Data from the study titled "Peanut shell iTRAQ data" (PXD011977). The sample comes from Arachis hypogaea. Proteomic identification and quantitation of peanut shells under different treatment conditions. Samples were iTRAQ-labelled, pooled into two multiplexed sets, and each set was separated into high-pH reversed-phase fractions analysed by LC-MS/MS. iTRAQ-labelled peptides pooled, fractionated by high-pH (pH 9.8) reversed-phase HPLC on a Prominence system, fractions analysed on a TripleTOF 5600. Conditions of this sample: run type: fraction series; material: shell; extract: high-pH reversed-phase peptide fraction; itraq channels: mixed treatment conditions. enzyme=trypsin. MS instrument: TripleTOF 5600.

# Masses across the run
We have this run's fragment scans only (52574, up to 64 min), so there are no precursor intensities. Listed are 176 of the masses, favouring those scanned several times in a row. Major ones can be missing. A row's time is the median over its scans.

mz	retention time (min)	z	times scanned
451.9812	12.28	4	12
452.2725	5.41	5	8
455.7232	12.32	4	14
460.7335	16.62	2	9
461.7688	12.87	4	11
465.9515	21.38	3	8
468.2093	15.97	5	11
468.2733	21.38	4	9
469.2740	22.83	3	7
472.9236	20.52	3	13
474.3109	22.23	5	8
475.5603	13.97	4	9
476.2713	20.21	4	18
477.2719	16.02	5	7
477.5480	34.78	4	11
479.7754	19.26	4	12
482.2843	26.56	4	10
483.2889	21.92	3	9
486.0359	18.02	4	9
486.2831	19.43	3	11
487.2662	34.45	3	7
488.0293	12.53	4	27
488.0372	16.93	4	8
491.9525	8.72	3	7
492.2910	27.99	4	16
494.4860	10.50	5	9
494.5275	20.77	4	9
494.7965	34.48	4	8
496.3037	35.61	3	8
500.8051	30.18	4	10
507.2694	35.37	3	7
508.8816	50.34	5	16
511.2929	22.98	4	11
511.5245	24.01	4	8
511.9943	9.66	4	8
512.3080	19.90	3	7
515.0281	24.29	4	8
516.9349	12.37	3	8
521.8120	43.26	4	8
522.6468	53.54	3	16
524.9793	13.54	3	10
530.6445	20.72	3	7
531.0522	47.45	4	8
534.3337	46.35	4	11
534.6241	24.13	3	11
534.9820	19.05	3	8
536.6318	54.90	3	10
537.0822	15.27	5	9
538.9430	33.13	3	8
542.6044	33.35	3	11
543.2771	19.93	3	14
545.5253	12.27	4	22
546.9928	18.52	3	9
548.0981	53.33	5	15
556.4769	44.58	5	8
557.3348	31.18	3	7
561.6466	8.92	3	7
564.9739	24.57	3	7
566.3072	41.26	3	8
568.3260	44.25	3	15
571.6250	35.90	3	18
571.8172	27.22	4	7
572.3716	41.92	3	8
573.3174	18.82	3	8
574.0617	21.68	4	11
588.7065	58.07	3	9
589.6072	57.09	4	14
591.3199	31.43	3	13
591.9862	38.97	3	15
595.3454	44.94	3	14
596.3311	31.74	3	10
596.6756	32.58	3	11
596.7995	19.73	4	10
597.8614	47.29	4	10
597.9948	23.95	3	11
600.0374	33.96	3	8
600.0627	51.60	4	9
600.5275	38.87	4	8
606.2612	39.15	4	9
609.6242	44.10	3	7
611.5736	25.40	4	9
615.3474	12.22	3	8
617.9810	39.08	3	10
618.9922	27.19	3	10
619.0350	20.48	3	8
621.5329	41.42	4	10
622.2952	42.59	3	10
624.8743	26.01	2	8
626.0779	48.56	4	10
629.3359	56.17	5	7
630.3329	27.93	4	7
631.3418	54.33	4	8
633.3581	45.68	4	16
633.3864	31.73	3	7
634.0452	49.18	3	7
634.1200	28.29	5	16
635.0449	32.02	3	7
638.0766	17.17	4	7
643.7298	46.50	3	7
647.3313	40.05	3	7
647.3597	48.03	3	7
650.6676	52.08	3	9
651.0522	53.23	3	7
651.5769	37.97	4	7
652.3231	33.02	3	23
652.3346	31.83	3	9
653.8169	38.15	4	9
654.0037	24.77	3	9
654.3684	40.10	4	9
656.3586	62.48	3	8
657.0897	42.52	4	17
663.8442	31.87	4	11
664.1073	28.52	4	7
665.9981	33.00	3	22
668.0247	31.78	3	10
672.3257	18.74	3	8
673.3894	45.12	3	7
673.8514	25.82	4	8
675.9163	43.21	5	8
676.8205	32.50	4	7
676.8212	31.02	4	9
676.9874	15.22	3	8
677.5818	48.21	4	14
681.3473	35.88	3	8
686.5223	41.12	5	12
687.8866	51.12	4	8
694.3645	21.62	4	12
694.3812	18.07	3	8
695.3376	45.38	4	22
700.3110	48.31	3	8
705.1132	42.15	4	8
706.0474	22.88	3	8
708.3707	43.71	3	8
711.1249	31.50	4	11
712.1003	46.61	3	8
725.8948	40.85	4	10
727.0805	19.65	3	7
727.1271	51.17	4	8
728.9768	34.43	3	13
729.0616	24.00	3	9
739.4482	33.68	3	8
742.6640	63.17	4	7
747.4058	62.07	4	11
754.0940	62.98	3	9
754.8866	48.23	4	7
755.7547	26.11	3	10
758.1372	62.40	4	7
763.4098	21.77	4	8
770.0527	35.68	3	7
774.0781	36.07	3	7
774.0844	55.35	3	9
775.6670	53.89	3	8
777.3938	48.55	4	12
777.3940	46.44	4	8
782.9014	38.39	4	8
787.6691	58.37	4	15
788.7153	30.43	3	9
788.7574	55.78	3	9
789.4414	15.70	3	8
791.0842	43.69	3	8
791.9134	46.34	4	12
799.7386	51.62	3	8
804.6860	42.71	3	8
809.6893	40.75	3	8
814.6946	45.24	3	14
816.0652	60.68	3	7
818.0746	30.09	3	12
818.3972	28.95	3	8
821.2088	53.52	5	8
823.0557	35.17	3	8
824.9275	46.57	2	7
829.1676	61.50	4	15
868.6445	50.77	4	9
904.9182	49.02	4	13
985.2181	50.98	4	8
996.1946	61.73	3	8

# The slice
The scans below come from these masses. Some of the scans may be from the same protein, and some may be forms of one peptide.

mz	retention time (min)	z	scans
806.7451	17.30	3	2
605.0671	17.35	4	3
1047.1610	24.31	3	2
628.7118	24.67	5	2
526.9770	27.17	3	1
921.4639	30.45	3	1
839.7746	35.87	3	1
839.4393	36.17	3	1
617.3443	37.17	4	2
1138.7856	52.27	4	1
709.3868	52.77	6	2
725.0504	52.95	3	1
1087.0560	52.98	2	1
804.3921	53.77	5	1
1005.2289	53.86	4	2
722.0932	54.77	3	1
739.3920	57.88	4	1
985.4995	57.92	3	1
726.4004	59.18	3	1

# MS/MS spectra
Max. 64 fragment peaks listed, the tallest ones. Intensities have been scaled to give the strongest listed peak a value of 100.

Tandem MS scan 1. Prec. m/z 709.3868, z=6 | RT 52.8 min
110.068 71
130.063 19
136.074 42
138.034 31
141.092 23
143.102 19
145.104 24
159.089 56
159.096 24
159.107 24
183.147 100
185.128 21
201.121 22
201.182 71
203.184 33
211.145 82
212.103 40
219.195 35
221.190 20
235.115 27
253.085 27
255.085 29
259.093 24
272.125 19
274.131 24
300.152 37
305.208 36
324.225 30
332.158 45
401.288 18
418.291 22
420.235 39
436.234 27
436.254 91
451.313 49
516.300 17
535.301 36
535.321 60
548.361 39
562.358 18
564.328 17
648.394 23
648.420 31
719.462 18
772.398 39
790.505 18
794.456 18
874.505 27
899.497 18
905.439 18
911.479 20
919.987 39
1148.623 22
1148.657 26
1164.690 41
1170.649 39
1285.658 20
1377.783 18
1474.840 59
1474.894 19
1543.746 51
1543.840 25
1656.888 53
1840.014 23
Shortlist: none found

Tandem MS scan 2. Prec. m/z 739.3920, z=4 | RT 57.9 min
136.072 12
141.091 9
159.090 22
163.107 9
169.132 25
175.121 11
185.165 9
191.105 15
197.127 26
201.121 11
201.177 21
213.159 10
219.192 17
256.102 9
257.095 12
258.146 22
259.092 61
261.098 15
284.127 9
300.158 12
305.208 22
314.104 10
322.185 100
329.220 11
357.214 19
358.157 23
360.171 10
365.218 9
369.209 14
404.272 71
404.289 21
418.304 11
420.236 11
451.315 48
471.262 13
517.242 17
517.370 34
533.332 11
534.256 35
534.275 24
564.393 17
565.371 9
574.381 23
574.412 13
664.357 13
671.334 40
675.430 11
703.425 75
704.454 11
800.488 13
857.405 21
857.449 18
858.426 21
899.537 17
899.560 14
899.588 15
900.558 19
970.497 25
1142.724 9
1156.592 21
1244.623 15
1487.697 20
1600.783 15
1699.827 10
Shortlist:
#1 [iTRAQ8plex]-VIGEPVVSGLVLDESWLWHPDFR 0.99
Protein: dihydropyrimidinase (Ahy_B03g068334, A0A445A9E1)
Fragment matches: 322.185 = y2; 703.425 = b4; 671.334 = y5; 534.256 = y12^3; 517.370 = b2; 970.497 = y7; 534.275 = y4; 574.381 = b3; 159.090 = W immonium; 258.146 = int(SGL); 857.405 = y6; 404.289 = b1; 1156.592 = y8; 1487.697 = y11; 357.214 = int(VSGL); 517.242 = y4-17; 1600.783 = y12; 899.560 = b6; 800.488 = b5; 300.158 = int(IGE); 175.121 = y1; 1699.827 = y13; 284.127 = int(GEP)

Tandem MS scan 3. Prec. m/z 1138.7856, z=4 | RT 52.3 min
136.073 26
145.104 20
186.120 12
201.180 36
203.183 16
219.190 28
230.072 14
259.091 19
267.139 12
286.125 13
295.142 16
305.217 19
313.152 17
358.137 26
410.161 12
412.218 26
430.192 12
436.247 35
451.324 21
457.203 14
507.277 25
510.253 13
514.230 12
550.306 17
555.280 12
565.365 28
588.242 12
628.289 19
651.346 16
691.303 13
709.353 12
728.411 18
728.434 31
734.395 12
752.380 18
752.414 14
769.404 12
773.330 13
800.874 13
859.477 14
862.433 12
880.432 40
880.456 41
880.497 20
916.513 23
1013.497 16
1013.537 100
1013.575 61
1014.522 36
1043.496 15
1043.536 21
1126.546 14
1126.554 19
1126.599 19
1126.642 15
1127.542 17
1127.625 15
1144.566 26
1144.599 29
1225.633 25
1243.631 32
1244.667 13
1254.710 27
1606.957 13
Shortlist:
#1 [iTRAQ8plex]-MGGTTQYTVNNQMVNATLMNIADNPTNVQLPGMYNK[iTRAQ8plex] 0.90
Protein: Ribulose bisphosphate carboxylase/oxygenase activase, chloroplastic (Ahy_B07g087748, A0A444YCV9)
Fragment matches: 1013.537 = y6; 880.456 = b6; 436.247 = b1; 1243.631 = b9; 728.434 = y3; 565.365 = y2; 1254.710 = y8; 1144.566 = b8; 412.218 = int(PTNV); 1225.633 = b9-18; 507.277 = y6^2; 451.324 = y1; 1126.554 = b8-18; 305.217 = tag ion; 752.380 = b5; 313.152 = int(NPT); 550.306 = b3; 1127.542 = b8-17; 295.142 = int(NPT-18); 651.346 = b4; 1043.496 = b7; 1126.642 = y7; 859.477 = y4; 286.125 = int(PGM); 862.433 = b6-18; 734.395 = y10^2

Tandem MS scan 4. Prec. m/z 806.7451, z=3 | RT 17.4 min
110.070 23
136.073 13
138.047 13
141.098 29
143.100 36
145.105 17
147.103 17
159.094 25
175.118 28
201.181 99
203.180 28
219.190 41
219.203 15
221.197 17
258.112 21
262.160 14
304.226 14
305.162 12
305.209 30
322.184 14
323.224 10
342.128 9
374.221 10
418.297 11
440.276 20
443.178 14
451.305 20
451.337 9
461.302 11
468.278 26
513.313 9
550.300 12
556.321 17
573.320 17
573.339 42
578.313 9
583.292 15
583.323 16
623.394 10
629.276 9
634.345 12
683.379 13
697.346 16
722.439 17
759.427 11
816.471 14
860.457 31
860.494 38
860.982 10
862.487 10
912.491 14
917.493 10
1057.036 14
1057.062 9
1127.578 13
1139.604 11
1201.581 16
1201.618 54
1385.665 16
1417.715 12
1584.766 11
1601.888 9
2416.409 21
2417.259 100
Shortlist:
#1 [iTRAQ8plex]-YN[Deamidated]NSK[iTRAQ8plex]PEDTWPTISR via the M+1 peak 0.80
#2 [iTRAQ8plex]-YNN[Deamidated]SK[iTRAQ8plex]PEDTWPTISR via the M+1 peak 0.10
Protein: Uncharacterized protein (Ahy_B05g073762, A0A444YWX2)
Fragment matches for the first candidate: 2417.259 = precursor; 573.339 = y5; 860.457 = y7; 175.118 = y1; 468.278 = b1; 159.094 = W immonium; 440.276 = a1; 697.346 = b3; 1201.581 = y10; 583.292 = b2; 759.427 = y6

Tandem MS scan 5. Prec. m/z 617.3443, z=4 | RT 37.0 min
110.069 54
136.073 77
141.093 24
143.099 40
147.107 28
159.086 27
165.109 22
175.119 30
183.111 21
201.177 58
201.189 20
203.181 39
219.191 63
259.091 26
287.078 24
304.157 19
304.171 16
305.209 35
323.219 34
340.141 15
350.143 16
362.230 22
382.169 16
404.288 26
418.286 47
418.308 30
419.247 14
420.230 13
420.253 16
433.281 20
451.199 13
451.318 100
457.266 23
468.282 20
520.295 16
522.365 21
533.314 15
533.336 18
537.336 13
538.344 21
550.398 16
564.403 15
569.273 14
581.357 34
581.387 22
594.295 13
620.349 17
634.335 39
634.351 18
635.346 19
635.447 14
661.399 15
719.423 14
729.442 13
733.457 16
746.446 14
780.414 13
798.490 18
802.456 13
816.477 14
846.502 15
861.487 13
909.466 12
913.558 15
Shortlist: none found

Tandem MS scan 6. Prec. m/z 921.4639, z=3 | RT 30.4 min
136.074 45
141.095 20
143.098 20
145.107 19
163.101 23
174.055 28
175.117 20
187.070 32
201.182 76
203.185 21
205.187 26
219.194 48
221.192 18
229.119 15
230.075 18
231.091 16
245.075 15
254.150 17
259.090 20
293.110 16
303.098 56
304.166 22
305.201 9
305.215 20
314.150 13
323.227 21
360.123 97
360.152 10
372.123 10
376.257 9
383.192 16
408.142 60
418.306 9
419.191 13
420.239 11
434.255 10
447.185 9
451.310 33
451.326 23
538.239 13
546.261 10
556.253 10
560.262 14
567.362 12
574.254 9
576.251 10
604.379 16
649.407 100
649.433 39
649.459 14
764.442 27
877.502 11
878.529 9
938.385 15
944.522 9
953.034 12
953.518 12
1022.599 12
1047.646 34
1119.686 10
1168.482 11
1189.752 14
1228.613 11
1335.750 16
Shortlist:
#1 [Acetyl]-MEGITEGVNNINISDSYK[iTRAQ8plex]K[iTRAQ8plex] 0.90
Protein: DNA/RNA-binding protein Alba-like domain-containing protein (Ahy_A07g037378, A0A445CIK1)
Fragment matches: 360.123 = b3; 303.098 = b2; 136.074 = Y immonium; 451.326 = y1; 305.215 = tag ion; 1335.750 = y6; 567.362 = y4^2; 546.261 = a5; 556.253 = b5-18; 574.254 = b5

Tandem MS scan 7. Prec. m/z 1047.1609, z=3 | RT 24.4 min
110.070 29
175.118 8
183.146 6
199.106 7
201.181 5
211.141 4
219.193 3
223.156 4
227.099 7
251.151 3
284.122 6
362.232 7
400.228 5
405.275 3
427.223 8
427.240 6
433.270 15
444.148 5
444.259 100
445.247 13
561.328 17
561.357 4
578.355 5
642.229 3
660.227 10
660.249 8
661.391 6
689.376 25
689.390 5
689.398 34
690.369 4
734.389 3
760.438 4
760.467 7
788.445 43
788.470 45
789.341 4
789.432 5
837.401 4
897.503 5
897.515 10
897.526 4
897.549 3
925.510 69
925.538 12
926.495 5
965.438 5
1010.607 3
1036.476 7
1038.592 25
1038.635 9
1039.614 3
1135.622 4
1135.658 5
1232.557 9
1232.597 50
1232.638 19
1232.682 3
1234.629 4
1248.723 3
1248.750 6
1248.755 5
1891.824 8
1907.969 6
Shortlist:
#1 [iTRAQ8plex]-GAQQVHIPIPEGC[Carbamidomethyl]TDPVAENYDPTAR 0.99
Protein: a variant or close relative of Ribulose bisphosphate carboxylase/oxygenase activase, chloroplastic (Ahy_B07g087748, A0A444YCV9)
Fragment matches: 444.259 = y4; 925.510 = b6; 1232.597 = y11; 788.445 = b5; 110.070 = H immonium; 1038.592 = b7; 561.328 = b3; 433.270 = b2; 660.227 = int(PEGC[Carbamidomethyl]TD); 1891.824 = y17; 427.223 = y4-17; 175.118 = y1; 760.467 = a5; 362.232 = b1; 1036.476 = y9; 661.391 = a4; 1907.969 = b15; 1248.750 = b9; 689.390 = b4; 965.438 = y8; 1135.658 = b8; 897.526 = a6; 223.156 = int(HI-28); 405.275 = a2; 1010.607 = a7; 251.151 = int(HI)

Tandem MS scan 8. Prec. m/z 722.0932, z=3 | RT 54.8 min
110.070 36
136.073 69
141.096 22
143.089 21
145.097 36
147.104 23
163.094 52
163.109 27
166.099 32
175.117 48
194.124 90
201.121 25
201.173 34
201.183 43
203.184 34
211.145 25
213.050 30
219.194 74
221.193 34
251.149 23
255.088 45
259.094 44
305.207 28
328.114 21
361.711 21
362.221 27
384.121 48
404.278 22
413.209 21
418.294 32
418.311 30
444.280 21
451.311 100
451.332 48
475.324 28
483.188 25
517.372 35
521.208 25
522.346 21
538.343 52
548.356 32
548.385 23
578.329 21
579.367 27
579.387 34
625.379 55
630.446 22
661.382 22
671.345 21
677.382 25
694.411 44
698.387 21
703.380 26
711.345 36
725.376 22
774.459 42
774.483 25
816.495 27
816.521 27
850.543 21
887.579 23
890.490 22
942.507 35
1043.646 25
Shortlist:
#1 [iTRAQ8plex]-GIGEILAN[Deamidated]QLASLGAK[iTRAQ8plex] 0.20
#2 [iTRAQ8plex]-GIGEILANQLASLGAK[iTRAQ8plex] via the M+1 peak 0.15
#3 [iTRAQ8plex]-GIGEILANQ[Deamidated]LASLGAK[iTRAQ8plex] 0.05
Protein: Ketoreductase domain-containing protein (Ahy_B04g073640, A0A444ZR16), if the peptide is right
Fragment matches for the first candidate: 451.311 = y1; 774.459 = b5; 475.324 = b2; 305.207 = tag ion; 579.367 = y3; 661.382 = b4; 522.346 = y2; 850.543 = y6

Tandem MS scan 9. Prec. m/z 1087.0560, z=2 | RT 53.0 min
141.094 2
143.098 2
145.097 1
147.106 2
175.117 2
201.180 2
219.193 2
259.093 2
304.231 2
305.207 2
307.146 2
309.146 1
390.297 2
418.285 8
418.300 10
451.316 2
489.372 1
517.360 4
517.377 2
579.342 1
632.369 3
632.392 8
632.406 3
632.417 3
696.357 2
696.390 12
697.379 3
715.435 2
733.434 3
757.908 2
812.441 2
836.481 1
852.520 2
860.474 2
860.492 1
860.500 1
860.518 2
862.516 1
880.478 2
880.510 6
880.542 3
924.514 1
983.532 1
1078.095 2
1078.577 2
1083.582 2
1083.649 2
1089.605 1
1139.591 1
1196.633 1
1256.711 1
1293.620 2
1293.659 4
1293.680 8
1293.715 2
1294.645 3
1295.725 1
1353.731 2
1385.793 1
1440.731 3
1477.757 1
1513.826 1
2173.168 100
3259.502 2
Shortlist:
#1 [iTRAQ8plex]-LVDTFPGQSIDFFGAVR 0.99
Protein: a variant or close relative of Ribulose bisphosphate carboxylase/oxygenase activase, chloroplastic (Ahy_B07g087748, A0A444YCV9)
Fragment matches: 2173.168 = precursor; 696.390 = y6; 418.300 = b1; 632.392 = b3; 880.510 = b5; 1293.659 = y12; 517.360 = b2; 1440.731 = y13; 733.434 = b4; 1078.095 = precursor-18^2; 175.117 = y1; 390.297 = a1; 715.435 = b4-18; 1078.577 = precursor-17^2; 1477.757 = b11; 489.372 = a2; 1139.591 = y10

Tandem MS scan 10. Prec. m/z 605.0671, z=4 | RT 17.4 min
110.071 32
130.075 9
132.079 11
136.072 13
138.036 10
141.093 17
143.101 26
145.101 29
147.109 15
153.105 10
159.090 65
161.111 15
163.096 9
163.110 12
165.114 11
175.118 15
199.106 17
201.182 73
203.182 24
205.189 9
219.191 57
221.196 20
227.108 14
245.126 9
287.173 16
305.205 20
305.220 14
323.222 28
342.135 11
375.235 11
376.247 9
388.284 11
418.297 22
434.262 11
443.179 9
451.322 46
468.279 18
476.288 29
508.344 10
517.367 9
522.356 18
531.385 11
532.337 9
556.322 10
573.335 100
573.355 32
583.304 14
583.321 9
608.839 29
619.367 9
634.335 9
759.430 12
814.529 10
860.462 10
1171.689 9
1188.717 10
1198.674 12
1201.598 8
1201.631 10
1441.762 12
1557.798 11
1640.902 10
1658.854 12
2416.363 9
Shortlist:
#1 [iTRAQ8plex]-YN[Deamidated]NSK[iTRAQ8plex]PEDTWPTISR 0.98
Protein: Uncharacterized protein (Ahy_B05g073762, A0A444YWX2)
Fragment matches: 573.335 = y5; 159.090 = W immonium; 476.288 = y4; 608.839 = b5^2; 468.279 = b1; 287.173 = y5^2; 175.118 = y1; 583.304 = b2; 1198.674 = b5-18; 759.430 = y6; 1658.854 = b9; 1557.798 = b8; 375.235 = y3; 860.462 = y7; 245.126 = y2-17; 443.179 = int(PEDT); 1201.598 = y10

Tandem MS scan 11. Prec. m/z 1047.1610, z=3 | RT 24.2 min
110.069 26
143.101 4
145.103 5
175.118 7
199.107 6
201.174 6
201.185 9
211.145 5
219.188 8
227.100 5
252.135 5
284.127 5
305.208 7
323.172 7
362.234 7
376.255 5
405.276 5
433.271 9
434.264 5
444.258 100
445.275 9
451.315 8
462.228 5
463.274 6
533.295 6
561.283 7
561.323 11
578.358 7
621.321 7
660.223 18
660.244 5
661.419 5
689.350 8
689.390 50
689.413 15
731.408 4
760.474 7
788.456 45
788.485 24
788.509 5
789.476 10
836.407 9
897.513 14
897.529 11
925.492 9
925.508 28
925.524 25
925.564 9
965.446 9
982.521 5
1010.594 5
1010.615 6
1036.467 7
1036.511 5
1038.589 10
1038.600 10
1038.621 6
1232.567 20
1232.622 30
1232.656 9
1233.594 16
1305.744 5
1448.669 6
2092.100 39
The same precursor as scan 7 and at about the same time. Shared peaks include scan 7's b4, b5, b6, b7, y1, y4, y8 and y9.
Shortlist:
#1 [iTRAQ8plex]-GAQQVHIPIPEGC[Carbamidomethyl]TDPVAENYDPTAR 0.99
Protein: a variant or close relative of Ribulose bisphosphate carboxylase/oxygenase activase, chloroplastic (Ahy_B07g087748, A0A444YCV9)
Fragment matches: 444.258 = y4; 689.390 = b4; 788.456 = b5; 925.508 = b6; 110.069 = H immonium; 561.323 = b3; 1038.600 = b7; 965.446 = y8; 433.271 = b2; 362.234 = b1; 175.118 = y1; 1036.467 = y9; 199.107 = int(PT); 1448.669 = y13; 227.100 = int(PE); 284.127 = int(PEG); 405.276 = a2; 211.145 = int(IP)

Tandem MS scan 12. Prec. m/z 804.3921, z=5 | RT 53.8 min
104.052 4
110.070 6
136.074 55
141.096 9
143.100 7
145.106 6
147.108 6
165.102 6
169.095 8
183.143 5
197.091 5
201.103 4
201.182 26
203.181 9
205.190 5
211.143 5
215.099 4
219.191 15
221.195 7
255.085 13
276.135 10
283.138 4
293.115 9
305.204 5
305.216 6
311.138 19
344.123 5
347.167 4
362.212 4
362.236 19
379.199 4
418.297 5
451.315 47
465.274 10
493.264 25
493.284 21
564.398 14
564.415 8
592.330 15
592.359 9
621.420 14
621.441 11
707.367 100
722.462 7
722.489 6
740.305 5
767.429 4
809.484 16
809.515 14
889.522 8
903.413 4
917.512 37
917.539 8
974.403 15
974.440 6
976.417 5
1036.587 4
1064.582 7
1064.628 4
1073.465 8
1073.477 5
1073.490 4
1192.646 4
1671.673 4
Shortlist:
#1 [iTRAQ8plex]-GMVDPLFQAPMDTGTHYAVMSSYEYLSTGLK[iTRAQ8plex] 0.90
Protein: Ribulose bisphosphate carboxylase/oxygenase activase, chloroplastic (Ahy_B07g087748, A0A444YCV9)
Fragment matches: 707.367 = b4; 136.074 = Y immonium; 451.315 = y1; 917.512 = b6; 362.236 = b1; 809.515 = y5; 564.398 = y2; 621.420 = y3; 465.274 = a2; 276.135 = int(FQ); 293.115 = int(YE); 722.462 = y4; 1064.582 = b7; 110.070 = H immonium; 211.143 = int(PL); 1036.587 = a7; 104.052 = M immonium; 1192.646 = b8

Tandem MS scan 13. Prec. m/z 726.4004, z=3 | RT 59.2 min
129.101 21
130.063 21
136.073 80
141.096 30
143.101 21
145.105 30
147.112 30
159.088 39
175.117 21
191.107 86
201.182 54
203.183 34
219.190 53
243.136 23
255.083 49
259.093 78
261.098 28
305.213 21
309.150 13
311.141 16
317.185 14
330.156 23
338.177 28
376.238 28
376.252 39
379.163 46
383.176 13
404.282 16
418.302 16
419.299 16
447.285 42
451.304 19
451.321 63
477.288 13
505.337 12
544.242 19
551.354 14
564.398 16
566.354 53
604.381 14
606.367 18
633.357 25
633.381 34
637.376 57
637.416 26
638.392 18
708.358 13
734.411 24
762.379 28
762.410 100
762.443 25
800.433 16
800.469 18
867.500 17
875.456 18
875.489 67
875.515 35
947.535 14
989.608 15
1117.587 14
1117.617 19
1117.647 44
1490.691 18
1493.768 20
Shortlist:
#1 [iTRAQ8plex]-AAWELLEIFYADK[iTRAQ8plex] 0.99
Protein: Nuclear pore complex protein Nup85 (Ahy_B06g085370, A0A444YUB1)
Fragment matches: 762.410 = b4; 136.073 = Y immonium; 875.489 = b5; 451.321 = y1; 637.376 = y3; 566.354 = y2; 447.285 = b2; 376.252 = b1; 633.357 = b3; 734.411 = a4; 305.213 = tag ion; 1117.617 = b7; 419.299 = a2; 800.433 = y4

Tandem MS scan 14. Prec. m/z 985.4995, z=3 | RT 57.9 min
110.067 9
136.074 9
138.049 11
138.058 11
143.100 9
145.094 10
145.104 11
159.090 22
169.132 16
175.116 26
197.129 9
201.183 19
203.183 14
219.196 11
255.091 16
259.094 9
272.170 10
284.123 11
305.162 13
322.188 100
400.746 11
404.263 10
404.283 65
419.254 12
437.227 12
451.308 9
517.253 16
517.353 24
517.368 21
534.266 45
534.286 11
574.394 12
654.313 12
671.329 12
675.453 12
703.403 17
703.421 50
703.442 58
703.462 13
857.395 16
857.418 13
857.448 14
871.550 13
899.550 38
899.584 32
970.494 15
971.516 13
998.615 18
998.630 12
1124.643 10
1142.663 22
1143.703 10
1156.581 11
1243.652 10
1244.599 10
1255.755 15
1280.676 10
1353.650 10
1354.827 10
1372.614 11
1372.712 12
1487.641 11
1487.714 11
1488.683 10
The same neutral mass as scan 2, at another charge and at about the same time. Recurring here: that scan's b6, y1, y2, y4, y5, y6, y7 and y8.
Shortlist:
#1 [iTRAQ8plex]-VIGEPVVSGLVLDESWLWHPDFR 0.99
Protein: dihydropyrimidinase (Ahy_B03g068334, A0A445A9E1)
Fragment matches: 322.188 = y2; 404.283 = b1; 703.421 = b4; 534.266 = y4; 899.550 = b6; 175.116 = y1; 159.090 = W immonium; 1142.663 = b9; 517.368 = b2; 998.615 = b7; 857.395 = y6; 169.132 = int(PV-28); 970.494 = y7; 1255.755 = b10; 305.162 = y2-17; 871.550 = a6; 437.227 = int(LWH); 671.329 = y5; 574.394 = b3; 1156.581 = y8; 1487.641 = y11; 284.123 = int(GEP); 534.286 = int(LWHP); 1124.643 = b9-18; 1354.827 = b11; 197.129 = int(PV)

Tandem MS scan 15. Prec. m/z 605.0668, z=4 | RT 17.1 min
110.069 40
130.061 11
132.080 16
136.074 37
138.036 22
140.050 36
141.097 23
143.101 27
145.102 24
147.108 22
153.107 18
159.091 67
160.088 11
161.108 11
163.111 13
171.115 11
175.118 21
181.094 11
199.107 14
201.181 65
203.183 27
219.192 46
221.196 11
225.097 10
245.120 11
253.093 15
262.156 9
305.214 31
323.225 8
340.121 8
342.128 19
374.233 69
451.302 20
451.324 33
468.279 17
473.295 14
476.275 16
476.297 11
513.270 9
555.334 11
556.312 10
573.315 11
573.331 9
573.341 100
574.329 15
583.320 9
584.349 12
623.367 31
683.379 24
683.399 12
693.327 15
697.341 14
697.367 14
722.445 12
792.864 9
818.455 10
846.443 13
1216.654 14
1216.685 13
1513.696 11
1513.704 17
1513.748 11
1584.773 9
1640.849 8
Shortlist:
#1 [iTRAQ8plex]-YNN[Deamidated]SK[iTRAQ8plex]PEDTWPTISR 0.40
#2 [iTRAQ8plex]-YN[Deamidated]NSK[iTRAQ8plex]PEDTWPTISR 0.25
Too few site-determining ions to place the modification firmly.
Protein: Uncharacterized protein (Ahy_B05g073762, A0A444YWX2), if the peptide is right
Fragment matches for the first candidate: 159.091 = W immonium; 136.074 = Y immonium; 305.214 = tag ion; 175.118 = y1; 468.279 = b1; 476.275 = y4; 697.341 = b3; 1216.685 = b5; 555.334 = y5-18; 245.120 = y2-17; 556.312 = y5-17; 573.331 = y5; 262.156 = y2; 1640.849 = b9-18

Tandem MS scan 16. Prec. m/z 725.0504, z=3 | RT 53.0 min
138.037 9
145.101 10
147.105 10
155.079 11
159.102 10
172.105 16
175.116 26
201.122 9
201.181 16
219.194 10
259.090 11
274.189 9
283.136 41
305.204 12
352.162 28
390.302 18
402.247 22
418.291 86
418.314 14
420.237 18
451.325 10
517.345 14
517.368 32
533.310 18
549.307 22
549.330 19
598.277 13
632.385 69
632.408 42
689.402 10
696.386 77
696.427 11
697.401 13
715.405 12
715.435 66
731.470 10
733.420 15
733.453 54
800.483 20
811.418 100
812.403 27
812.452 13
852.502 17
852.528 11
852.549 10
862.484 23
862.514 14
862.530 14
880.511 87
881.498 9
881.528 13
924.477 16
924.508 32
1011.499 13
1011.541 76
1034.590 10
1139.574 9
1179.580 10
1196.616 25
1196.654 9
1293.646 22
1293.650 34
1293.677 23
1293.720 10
Same neutral mass as scan 9, at another charge and at about the same time. The peaks in common include scan 9's b1, b2, b3, b5, y1, y6, y10 and y12.
Shortlist:
#1 [iTRAQ8plex]-LVDTFPGQSIDFFGAVR 0.99
Protein: a variant or close relative of Ribulose bisphosphate carboxylase/oxygenase activase, chloroplastic (Ahy_B07g087748, A0A444YCV9)
Fragment matches: 811.418 = y7; 880.511 = b5; 418.291 = b1; 696.386 = y6; 1011.541 = y9; 632.385 = b3; 715.435 = b4-18; 733.453 = b4; 1293.650 = y12; 517.368 = b2; 924.508 = y8; 175.116 = y1; 1196.616 = y11; 862.484 = b5-18; 402.247 = y4; 549.307 = y5; 390.302 = a1; 1179.580 = y11-17; 1034.590 = b7; 201.122 = int(SI); 274.189 = y2; 1139.574 = y10

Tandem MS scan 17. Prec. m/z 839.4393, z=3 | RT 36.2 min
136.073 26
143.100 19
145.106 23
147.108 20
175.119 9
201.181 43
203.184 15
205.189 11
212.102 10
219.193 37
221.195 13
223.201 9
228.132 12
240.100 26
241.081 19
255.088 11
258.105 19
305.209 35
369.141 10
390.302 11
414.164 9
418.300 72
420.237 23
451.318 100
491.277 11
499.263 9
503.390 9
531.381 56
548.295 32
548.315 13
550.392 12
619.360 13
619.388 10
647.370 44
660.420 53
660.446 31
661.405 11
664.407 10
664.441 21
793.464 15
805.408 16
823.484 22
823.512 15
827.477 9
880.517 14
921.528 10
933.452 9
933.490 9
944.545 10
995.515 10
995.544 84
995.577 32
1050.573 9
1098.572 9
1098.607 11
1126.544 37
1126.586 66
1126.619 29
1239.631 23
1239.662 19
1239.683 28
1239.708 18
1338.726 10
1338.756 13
Shortlist:
#1 [iTRAQ8plex]-LLEYGN[Deamidated]MLVQEQENVK[iTRAQ8plex] 0.99
Protein: Ribulose bisphosphate carboxylase/oxygenase activase, chloroplastic (Ahy_B07g087748, A0A444YCV9)
Fragment matches: 451.318 = y1; 995.544 = b6; 418.300 = b1; 1126.586 = b7; 531.381 = b2; 660.420 = b3; 136.073 = Y immonium; 823.484 = b4; 664.441 = y3; 1239.662 = b8; 793.464 = y4; 880.517 = b5; 550.392 = y2; 390.302 = a1; 1338.726 = b9; 921.528 = y5; 503.390 = a2; 1050.573 = y6

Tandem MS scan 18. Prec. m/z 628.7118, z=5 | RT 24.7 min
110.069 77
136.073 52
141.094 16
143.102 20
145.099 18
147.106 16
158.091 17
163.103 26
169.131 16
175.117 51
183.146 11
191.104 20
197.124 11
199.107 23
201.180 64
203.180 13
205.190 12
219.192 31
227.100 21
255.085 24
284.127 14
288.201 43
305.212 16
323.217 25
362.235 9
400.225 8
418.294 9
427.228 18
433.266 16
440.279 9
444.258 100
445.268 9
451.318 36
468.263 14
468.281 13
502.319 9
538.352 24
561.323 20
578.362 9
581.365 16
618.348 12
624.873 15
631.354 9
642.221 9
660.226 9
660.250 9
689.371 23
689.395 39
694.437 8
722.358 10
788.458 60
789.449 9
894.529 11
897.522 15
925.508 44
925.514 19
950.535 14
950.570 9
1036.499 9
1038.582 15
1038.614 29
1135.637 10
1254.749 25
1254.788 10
Same neutral mass as scan 11, in a different charge state. Recurring here: scan 11's b2, b3, b4, b5, b6, b7, y1 and y4.
Shortlist:
#1 [iTRAQ8plex]-GAQQVHIPIPEGC[Carbamidomethyl]TDPVAENYDPTAR 0.90
Protein: a variant or close relative of Ribulose bisphosphate carboxylase/oxygenase activase, chloroplastic (Ahy_B07g087748, A0A444YCV9)
Fragment matches: 444.258 = y4; 110.069 = H immonium; 788.458 = b5; 136.073 = Y immonium; 175.117 = y1; 689.395 = b4; 1038.614 = b7; 561.323 = b3; 925.514 = b6; 427.228 = y4-17; 158.091 = y1-17; 305.212 = tag ion; 433.266 = b2; 897.522 = a6; 624.873 = b9^2; 284.127 = int(PEG); 1135.637 = b8; 722.358 = y6; 362.235 = b1; 660.226 = int(PEGC[Carbamidomethyl]TD)

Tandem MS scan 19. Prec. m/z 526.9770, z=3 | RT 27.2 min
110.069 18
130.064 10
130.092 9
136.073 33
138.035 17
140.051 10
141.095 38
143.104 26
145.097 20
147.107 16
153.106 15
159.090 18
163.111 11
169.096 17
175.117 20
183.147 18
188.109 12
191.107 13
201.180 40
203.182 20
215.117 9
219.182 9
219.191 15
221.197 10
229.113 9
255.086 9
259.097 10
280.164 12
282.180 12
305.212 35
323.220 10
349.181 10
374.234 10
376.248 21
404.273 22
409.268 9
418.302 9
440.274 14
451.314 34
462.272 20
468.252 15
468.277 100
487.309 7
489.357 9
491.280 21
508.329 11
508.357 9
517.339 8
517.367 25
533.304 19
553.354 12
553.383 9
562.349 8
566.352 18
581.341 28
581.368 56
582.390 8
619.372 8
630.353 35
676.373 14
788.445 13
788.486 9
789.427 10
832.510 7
Shortlist:
#1 [iTRAQ8plex]-YLPISAPALSSR 0.99
Protein: Conserved oligomeric Golgi complex subunit 1 (Ahy_A09g042628, A0A445BGF8)
Fragment matches: 468.277 = b1; 581.368 = b2; 305.212 = tag ion; 630.353 = y6; 136.073 = Y immonium; 491.280 = y10-17^2; 175.117 = y1; 462.272 = y4; 533.304 = y5; 440.274 = a1; 282.180 = int(PAL); 349.181 = y3

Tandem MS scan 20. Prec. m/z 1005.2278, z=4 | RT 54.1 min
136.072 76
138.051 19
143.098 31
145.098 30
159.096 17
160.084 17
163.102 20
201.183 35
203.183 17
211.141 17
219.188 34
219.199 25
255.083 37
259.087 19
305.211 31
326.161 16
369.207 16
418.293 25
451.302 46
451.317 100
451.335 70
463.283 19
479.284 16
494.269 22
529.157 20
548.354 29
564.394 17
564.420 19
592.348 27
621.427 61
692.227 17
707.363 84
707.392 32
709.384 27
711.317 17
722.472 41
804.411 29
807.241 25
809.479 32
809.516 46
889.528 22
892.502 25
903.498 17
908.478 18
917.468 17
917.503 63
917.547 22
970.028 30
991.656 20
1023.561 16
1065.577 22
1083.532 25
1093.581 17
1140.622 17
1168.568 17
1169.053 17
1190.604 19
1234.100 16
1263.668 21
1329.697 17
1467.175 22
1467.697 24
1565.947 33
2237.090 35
Same neutral mass as scan 12, at another charge and at about the same time. The peaks in common include that scan's b4, b6, y1, y2, y3, y4 and y5.
Shortlist:
#1 [iTRAQ8plex]-GMVDPLFQAPMDTGTHYAVMSSYEYLSTGLK[iTRAQ8plex] 0.99
Protein: Ribulose bisphosphate carboxylase/oxygenase activase, chloroplastic (Ahy_B07g087748, A0A444YCV9)
Fragment matches: 451.317 = y1; 707.363 = b4; 917.503 = b6; 621.427 = y3; 809.516 = y5; 722.472 = y4; 2237.090 = b18; 305.211 = tag ion; 804.411 = b5; 592.348 = b3; 1083.532 = b17^2; 1467.175 = b24^2; 1263.668 = b9; 564.394 = y2; 1168.568 = b19^2; 1234.100 = b20^2

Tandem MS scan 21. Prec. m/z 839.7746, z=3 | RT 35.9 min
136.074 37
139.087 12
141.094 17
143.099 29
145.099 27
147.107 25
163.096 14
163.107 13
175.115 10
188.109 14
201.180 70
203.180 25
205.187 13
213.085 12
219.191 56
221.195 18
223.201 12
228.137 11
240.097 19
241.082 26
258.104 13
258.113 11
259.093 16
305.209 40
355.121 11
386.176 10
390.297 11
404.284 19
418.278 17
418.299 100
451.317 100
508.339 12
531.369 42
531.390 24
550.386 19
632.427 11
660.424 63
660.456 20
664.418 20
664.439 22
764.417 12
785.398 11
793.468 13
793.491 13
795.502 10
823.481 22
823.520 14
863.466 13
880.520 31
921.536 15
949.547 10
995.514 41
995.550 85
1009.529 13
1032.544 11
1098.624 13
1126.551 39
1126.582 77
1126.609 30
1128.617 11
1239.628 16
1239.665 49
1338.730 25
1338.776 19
Shortlist:
#1 [iTRAQ8plex]-LLEYGN[Deamidated]MLVQEQENVK[iTRAQ8plex] via the M+1 peak 0.80
#2 [iTRAQ8plex]-LLEYGN[Deamidated]MLVQ[Deamidated]EQENVK[iTRAQ8plex] 0.10
Either deamidation, or the instrument picked a heavier isotope.
Protein: Ribulose bisphosphate carboxylase/oxygenase activase, chloroplastic (Ahy_B07g087748, A0A444YCV9)
Fragment matches for the first candidate: 418.299 = b1; 451.317 = y1; 995.550 = b6; 1126.582 = b7; 660.424 = b3; 1239.665 = b8; 136.074 = Y immonium; 880.520 = b5; 1338.730 = b9; 531.390 = b2; 823.481 = b4; 664.439 = y3; 550.386 = y2; 921.536 = y5; 793.468 = y4; 228.137 = int(VQ); 1032.544 = y6-18; 390.297 = a1; 632.427 = a3

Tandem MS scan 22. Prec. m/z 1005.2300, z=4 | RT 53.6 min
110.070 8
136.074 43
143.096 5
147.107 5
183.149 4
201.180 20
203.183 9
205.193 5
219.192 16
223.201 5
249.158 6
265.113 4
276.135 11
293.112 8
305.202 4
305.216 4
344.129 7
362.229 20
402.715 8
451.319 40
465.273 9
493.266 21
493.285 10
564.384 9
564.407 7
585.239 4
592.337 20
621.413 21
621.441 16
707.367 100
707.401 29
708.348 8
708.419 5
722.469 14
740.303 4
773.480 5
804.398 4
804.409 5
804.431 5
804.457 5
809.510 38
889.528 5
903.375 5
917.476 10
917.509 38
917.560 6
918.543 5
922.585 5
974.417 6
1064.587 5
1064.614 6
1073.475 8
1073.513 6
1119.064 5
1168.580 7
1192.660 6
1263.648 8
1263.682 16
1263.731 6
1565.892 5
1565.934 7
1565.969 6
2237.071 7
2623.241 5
Same precursor as scan 20. Recurring here: that scan's b9, b18, b19^2, y1, y2, y3, y4 and y5.
Shortlist:
#1 [iTRAQ8plex]-GMVDPLFQAPMDTGTHYAVMSSYEYLSTGLK[iTRAQ8plex] 0.99
Protein: Ribulose bisphosphate carboxylase/oxygenase activase, chloroplastic (Ahy_B07g087748, A0A444YCV9)
Fragment matches: 707.367 = b4; 136.074 = Y immonium; 451.319 = y1; 917.509 = b6; 809.510 = y5; 493.266 = b2; 621.413 = y3; 362.229 = b1; 592.337 = b3; 1263.682 = b9; 722.469 = y4; 276.135 = int(FQ); 465.273 = a2; 293.112 = int(YE); 110.070 = H immonium; 2237.071 = b18; 564.407 = y2; 1168.580 = b19^2; 344.129 = int(PMD); 1064.587 = b7; 1119.064 = y17-17^2; 2623.241 = b22-18; 922.585 = y6; 804.431 = b5; 305.216 = tag ion

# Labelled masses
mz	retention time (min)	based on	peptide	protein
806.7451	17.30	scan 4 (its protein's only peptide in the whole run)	[iTRAQ8plex]-YN[Deamidated]NSK[iTRAQ8plex]PEDTWPTISR via the M+1 peak (uncertain)	Uncharacterized protein (A0A444YWX2) (rests on one peptide)
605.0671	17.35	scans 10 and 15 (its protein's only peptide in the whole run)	[iTRAQ8plex]-YN[Deamidated]NSK[iTRAQ8plex]PEDTWPTISR	Uncharacterized protein (A0A444YWX2) (rests on one peptide)
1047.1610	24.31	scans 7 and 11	[iTRAQ8plex]-GAQQVHIPIPEGC[Carbamidomethyl]TDPVAENYDPTAR	a variant or close relative of Ribulose bisphosphate carboxylase/oxygenase activase, chloroplastic (A0A444YCV9)
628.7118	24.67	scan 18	[iTRAQ8plex]-GAQQVHIPIPEGC[Carbamidomethyl]TDPVAENYDPTAR	a variant or close relative of Ribulose bisphosphate carboxylase/oxygenase activase, chloroplastic (A0A444YCV9)
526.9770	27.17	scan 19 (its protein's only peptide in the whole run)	[iTRAQ8plex]-YLPISAPALSSR	Conserved oligomeric Golgi complex subunit 1 (A0A445BGF8) (rests on one peptide)
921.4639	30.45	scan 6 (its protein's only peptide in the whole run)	[Acetyl]-MEGITEGVNNINISDSYK[iTRAQ8plex]K[iTRAQ8plex]	DNA/RNA-binding protein Alba-like domain-containing protein (A0A445CIK1) (rests on one peptide)
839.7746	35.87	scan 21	[iTRAQ8plex]-LLEYGN[Deamidated]MLVQEQENVK[iTRAQ8plex] via the M+1 peak (uncertain)	Ribulose bisphosphate carboxylase/oxygenase activase, chloroplastic (A0A444YCV9)
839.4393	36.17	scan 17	[iTRAQ8plex]-LLEYGN[Deamidated]MLVQEQENVK[iTRAQ8plex]	Ribulose bisphosphate carboxylase/oxygenase activase, chloroplastic (A0A444YCV9)
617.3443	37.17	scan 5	unknown	-
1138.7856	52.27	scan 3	[iTRAQ8plex]-MGGTTQYTVNNQMVNATLMNIADNPTNVQLPGMYNK[iTRAQ8plex]	Ribulose bisphosphate carboxylase/oxygenase activase, chloroplastic (A0A444YCV9)
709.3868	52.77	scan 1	unknown	-
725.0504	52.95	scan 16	[iTRAQ8plex]-LVDTFPGQSIDFFGAVR	a variant or close relative of Ribulose bisphosphate carboxylase/oxygenase activase, chloroplastic (A0A444YCV9)
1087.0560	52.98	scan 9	[iTRAQ8plex]-LVDTFPGQSIDFFGAVR	a variant or close relative of Ribulose bisphosphate carboxylase/oxygenase activase, chloroplastic (A0A444YCV9)
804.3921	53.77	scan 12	[iTRAQ8plex]-GMVDPLFQAPMDTGTHYAVMSSYEYLSTGLK[iTRAQ8plex]	Ribulose bisphosphate carboxylase/oxygenase activase, chloroplastic (A0A444YCV9)
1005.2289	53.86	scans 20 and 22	[iTRAQ8plex]-GMVDPLFQAPMDTGTHYAVMSSYEYLSTGLK[iTRAQ8plex]	Ribulose bisphosphate carboxylase/oxygenase activase, chloroplastic (A0A444YCV9)
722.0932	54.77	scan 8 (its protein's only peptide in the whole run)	[iTRAQ8plex]-GIGEILAN[Deamidated]QLASLGAK[iTRAQ8plex] (only a guess)	Ketoreductase domain-containing protein (A0A444ZR16), if the peptide is right (rests on one peptide)
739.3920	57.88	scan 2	[iTRAQ8plex]-VIGEPVVSGLVLDESWLWHPDFR	dihydropyrimidinase (A0A445A9E1)
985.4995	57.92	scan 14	[iTRAQ8plex]-VIGEPVVSGLVLDESWLWHPDFR	dihydropyrimidinase (A0A445A9E1)
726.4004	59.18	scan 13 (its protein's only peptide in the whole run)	[iTRAQ8plex]-AAWELLEIFYADK[iTRAQ8plex]	Nuclear pore complex protein Nup85 (A0A444YUB1) (rests on one peptide)

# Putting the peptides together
- Scans 3, 7, 9, 11, 12, 16, 17, 18, 20, 21 and 22: 5 peptides of Ribulose bisphosphate carboxylase/oxygenase activase, chloroplastic (Ahy_B07g087748, A0A444YCV9) or of its close relatives.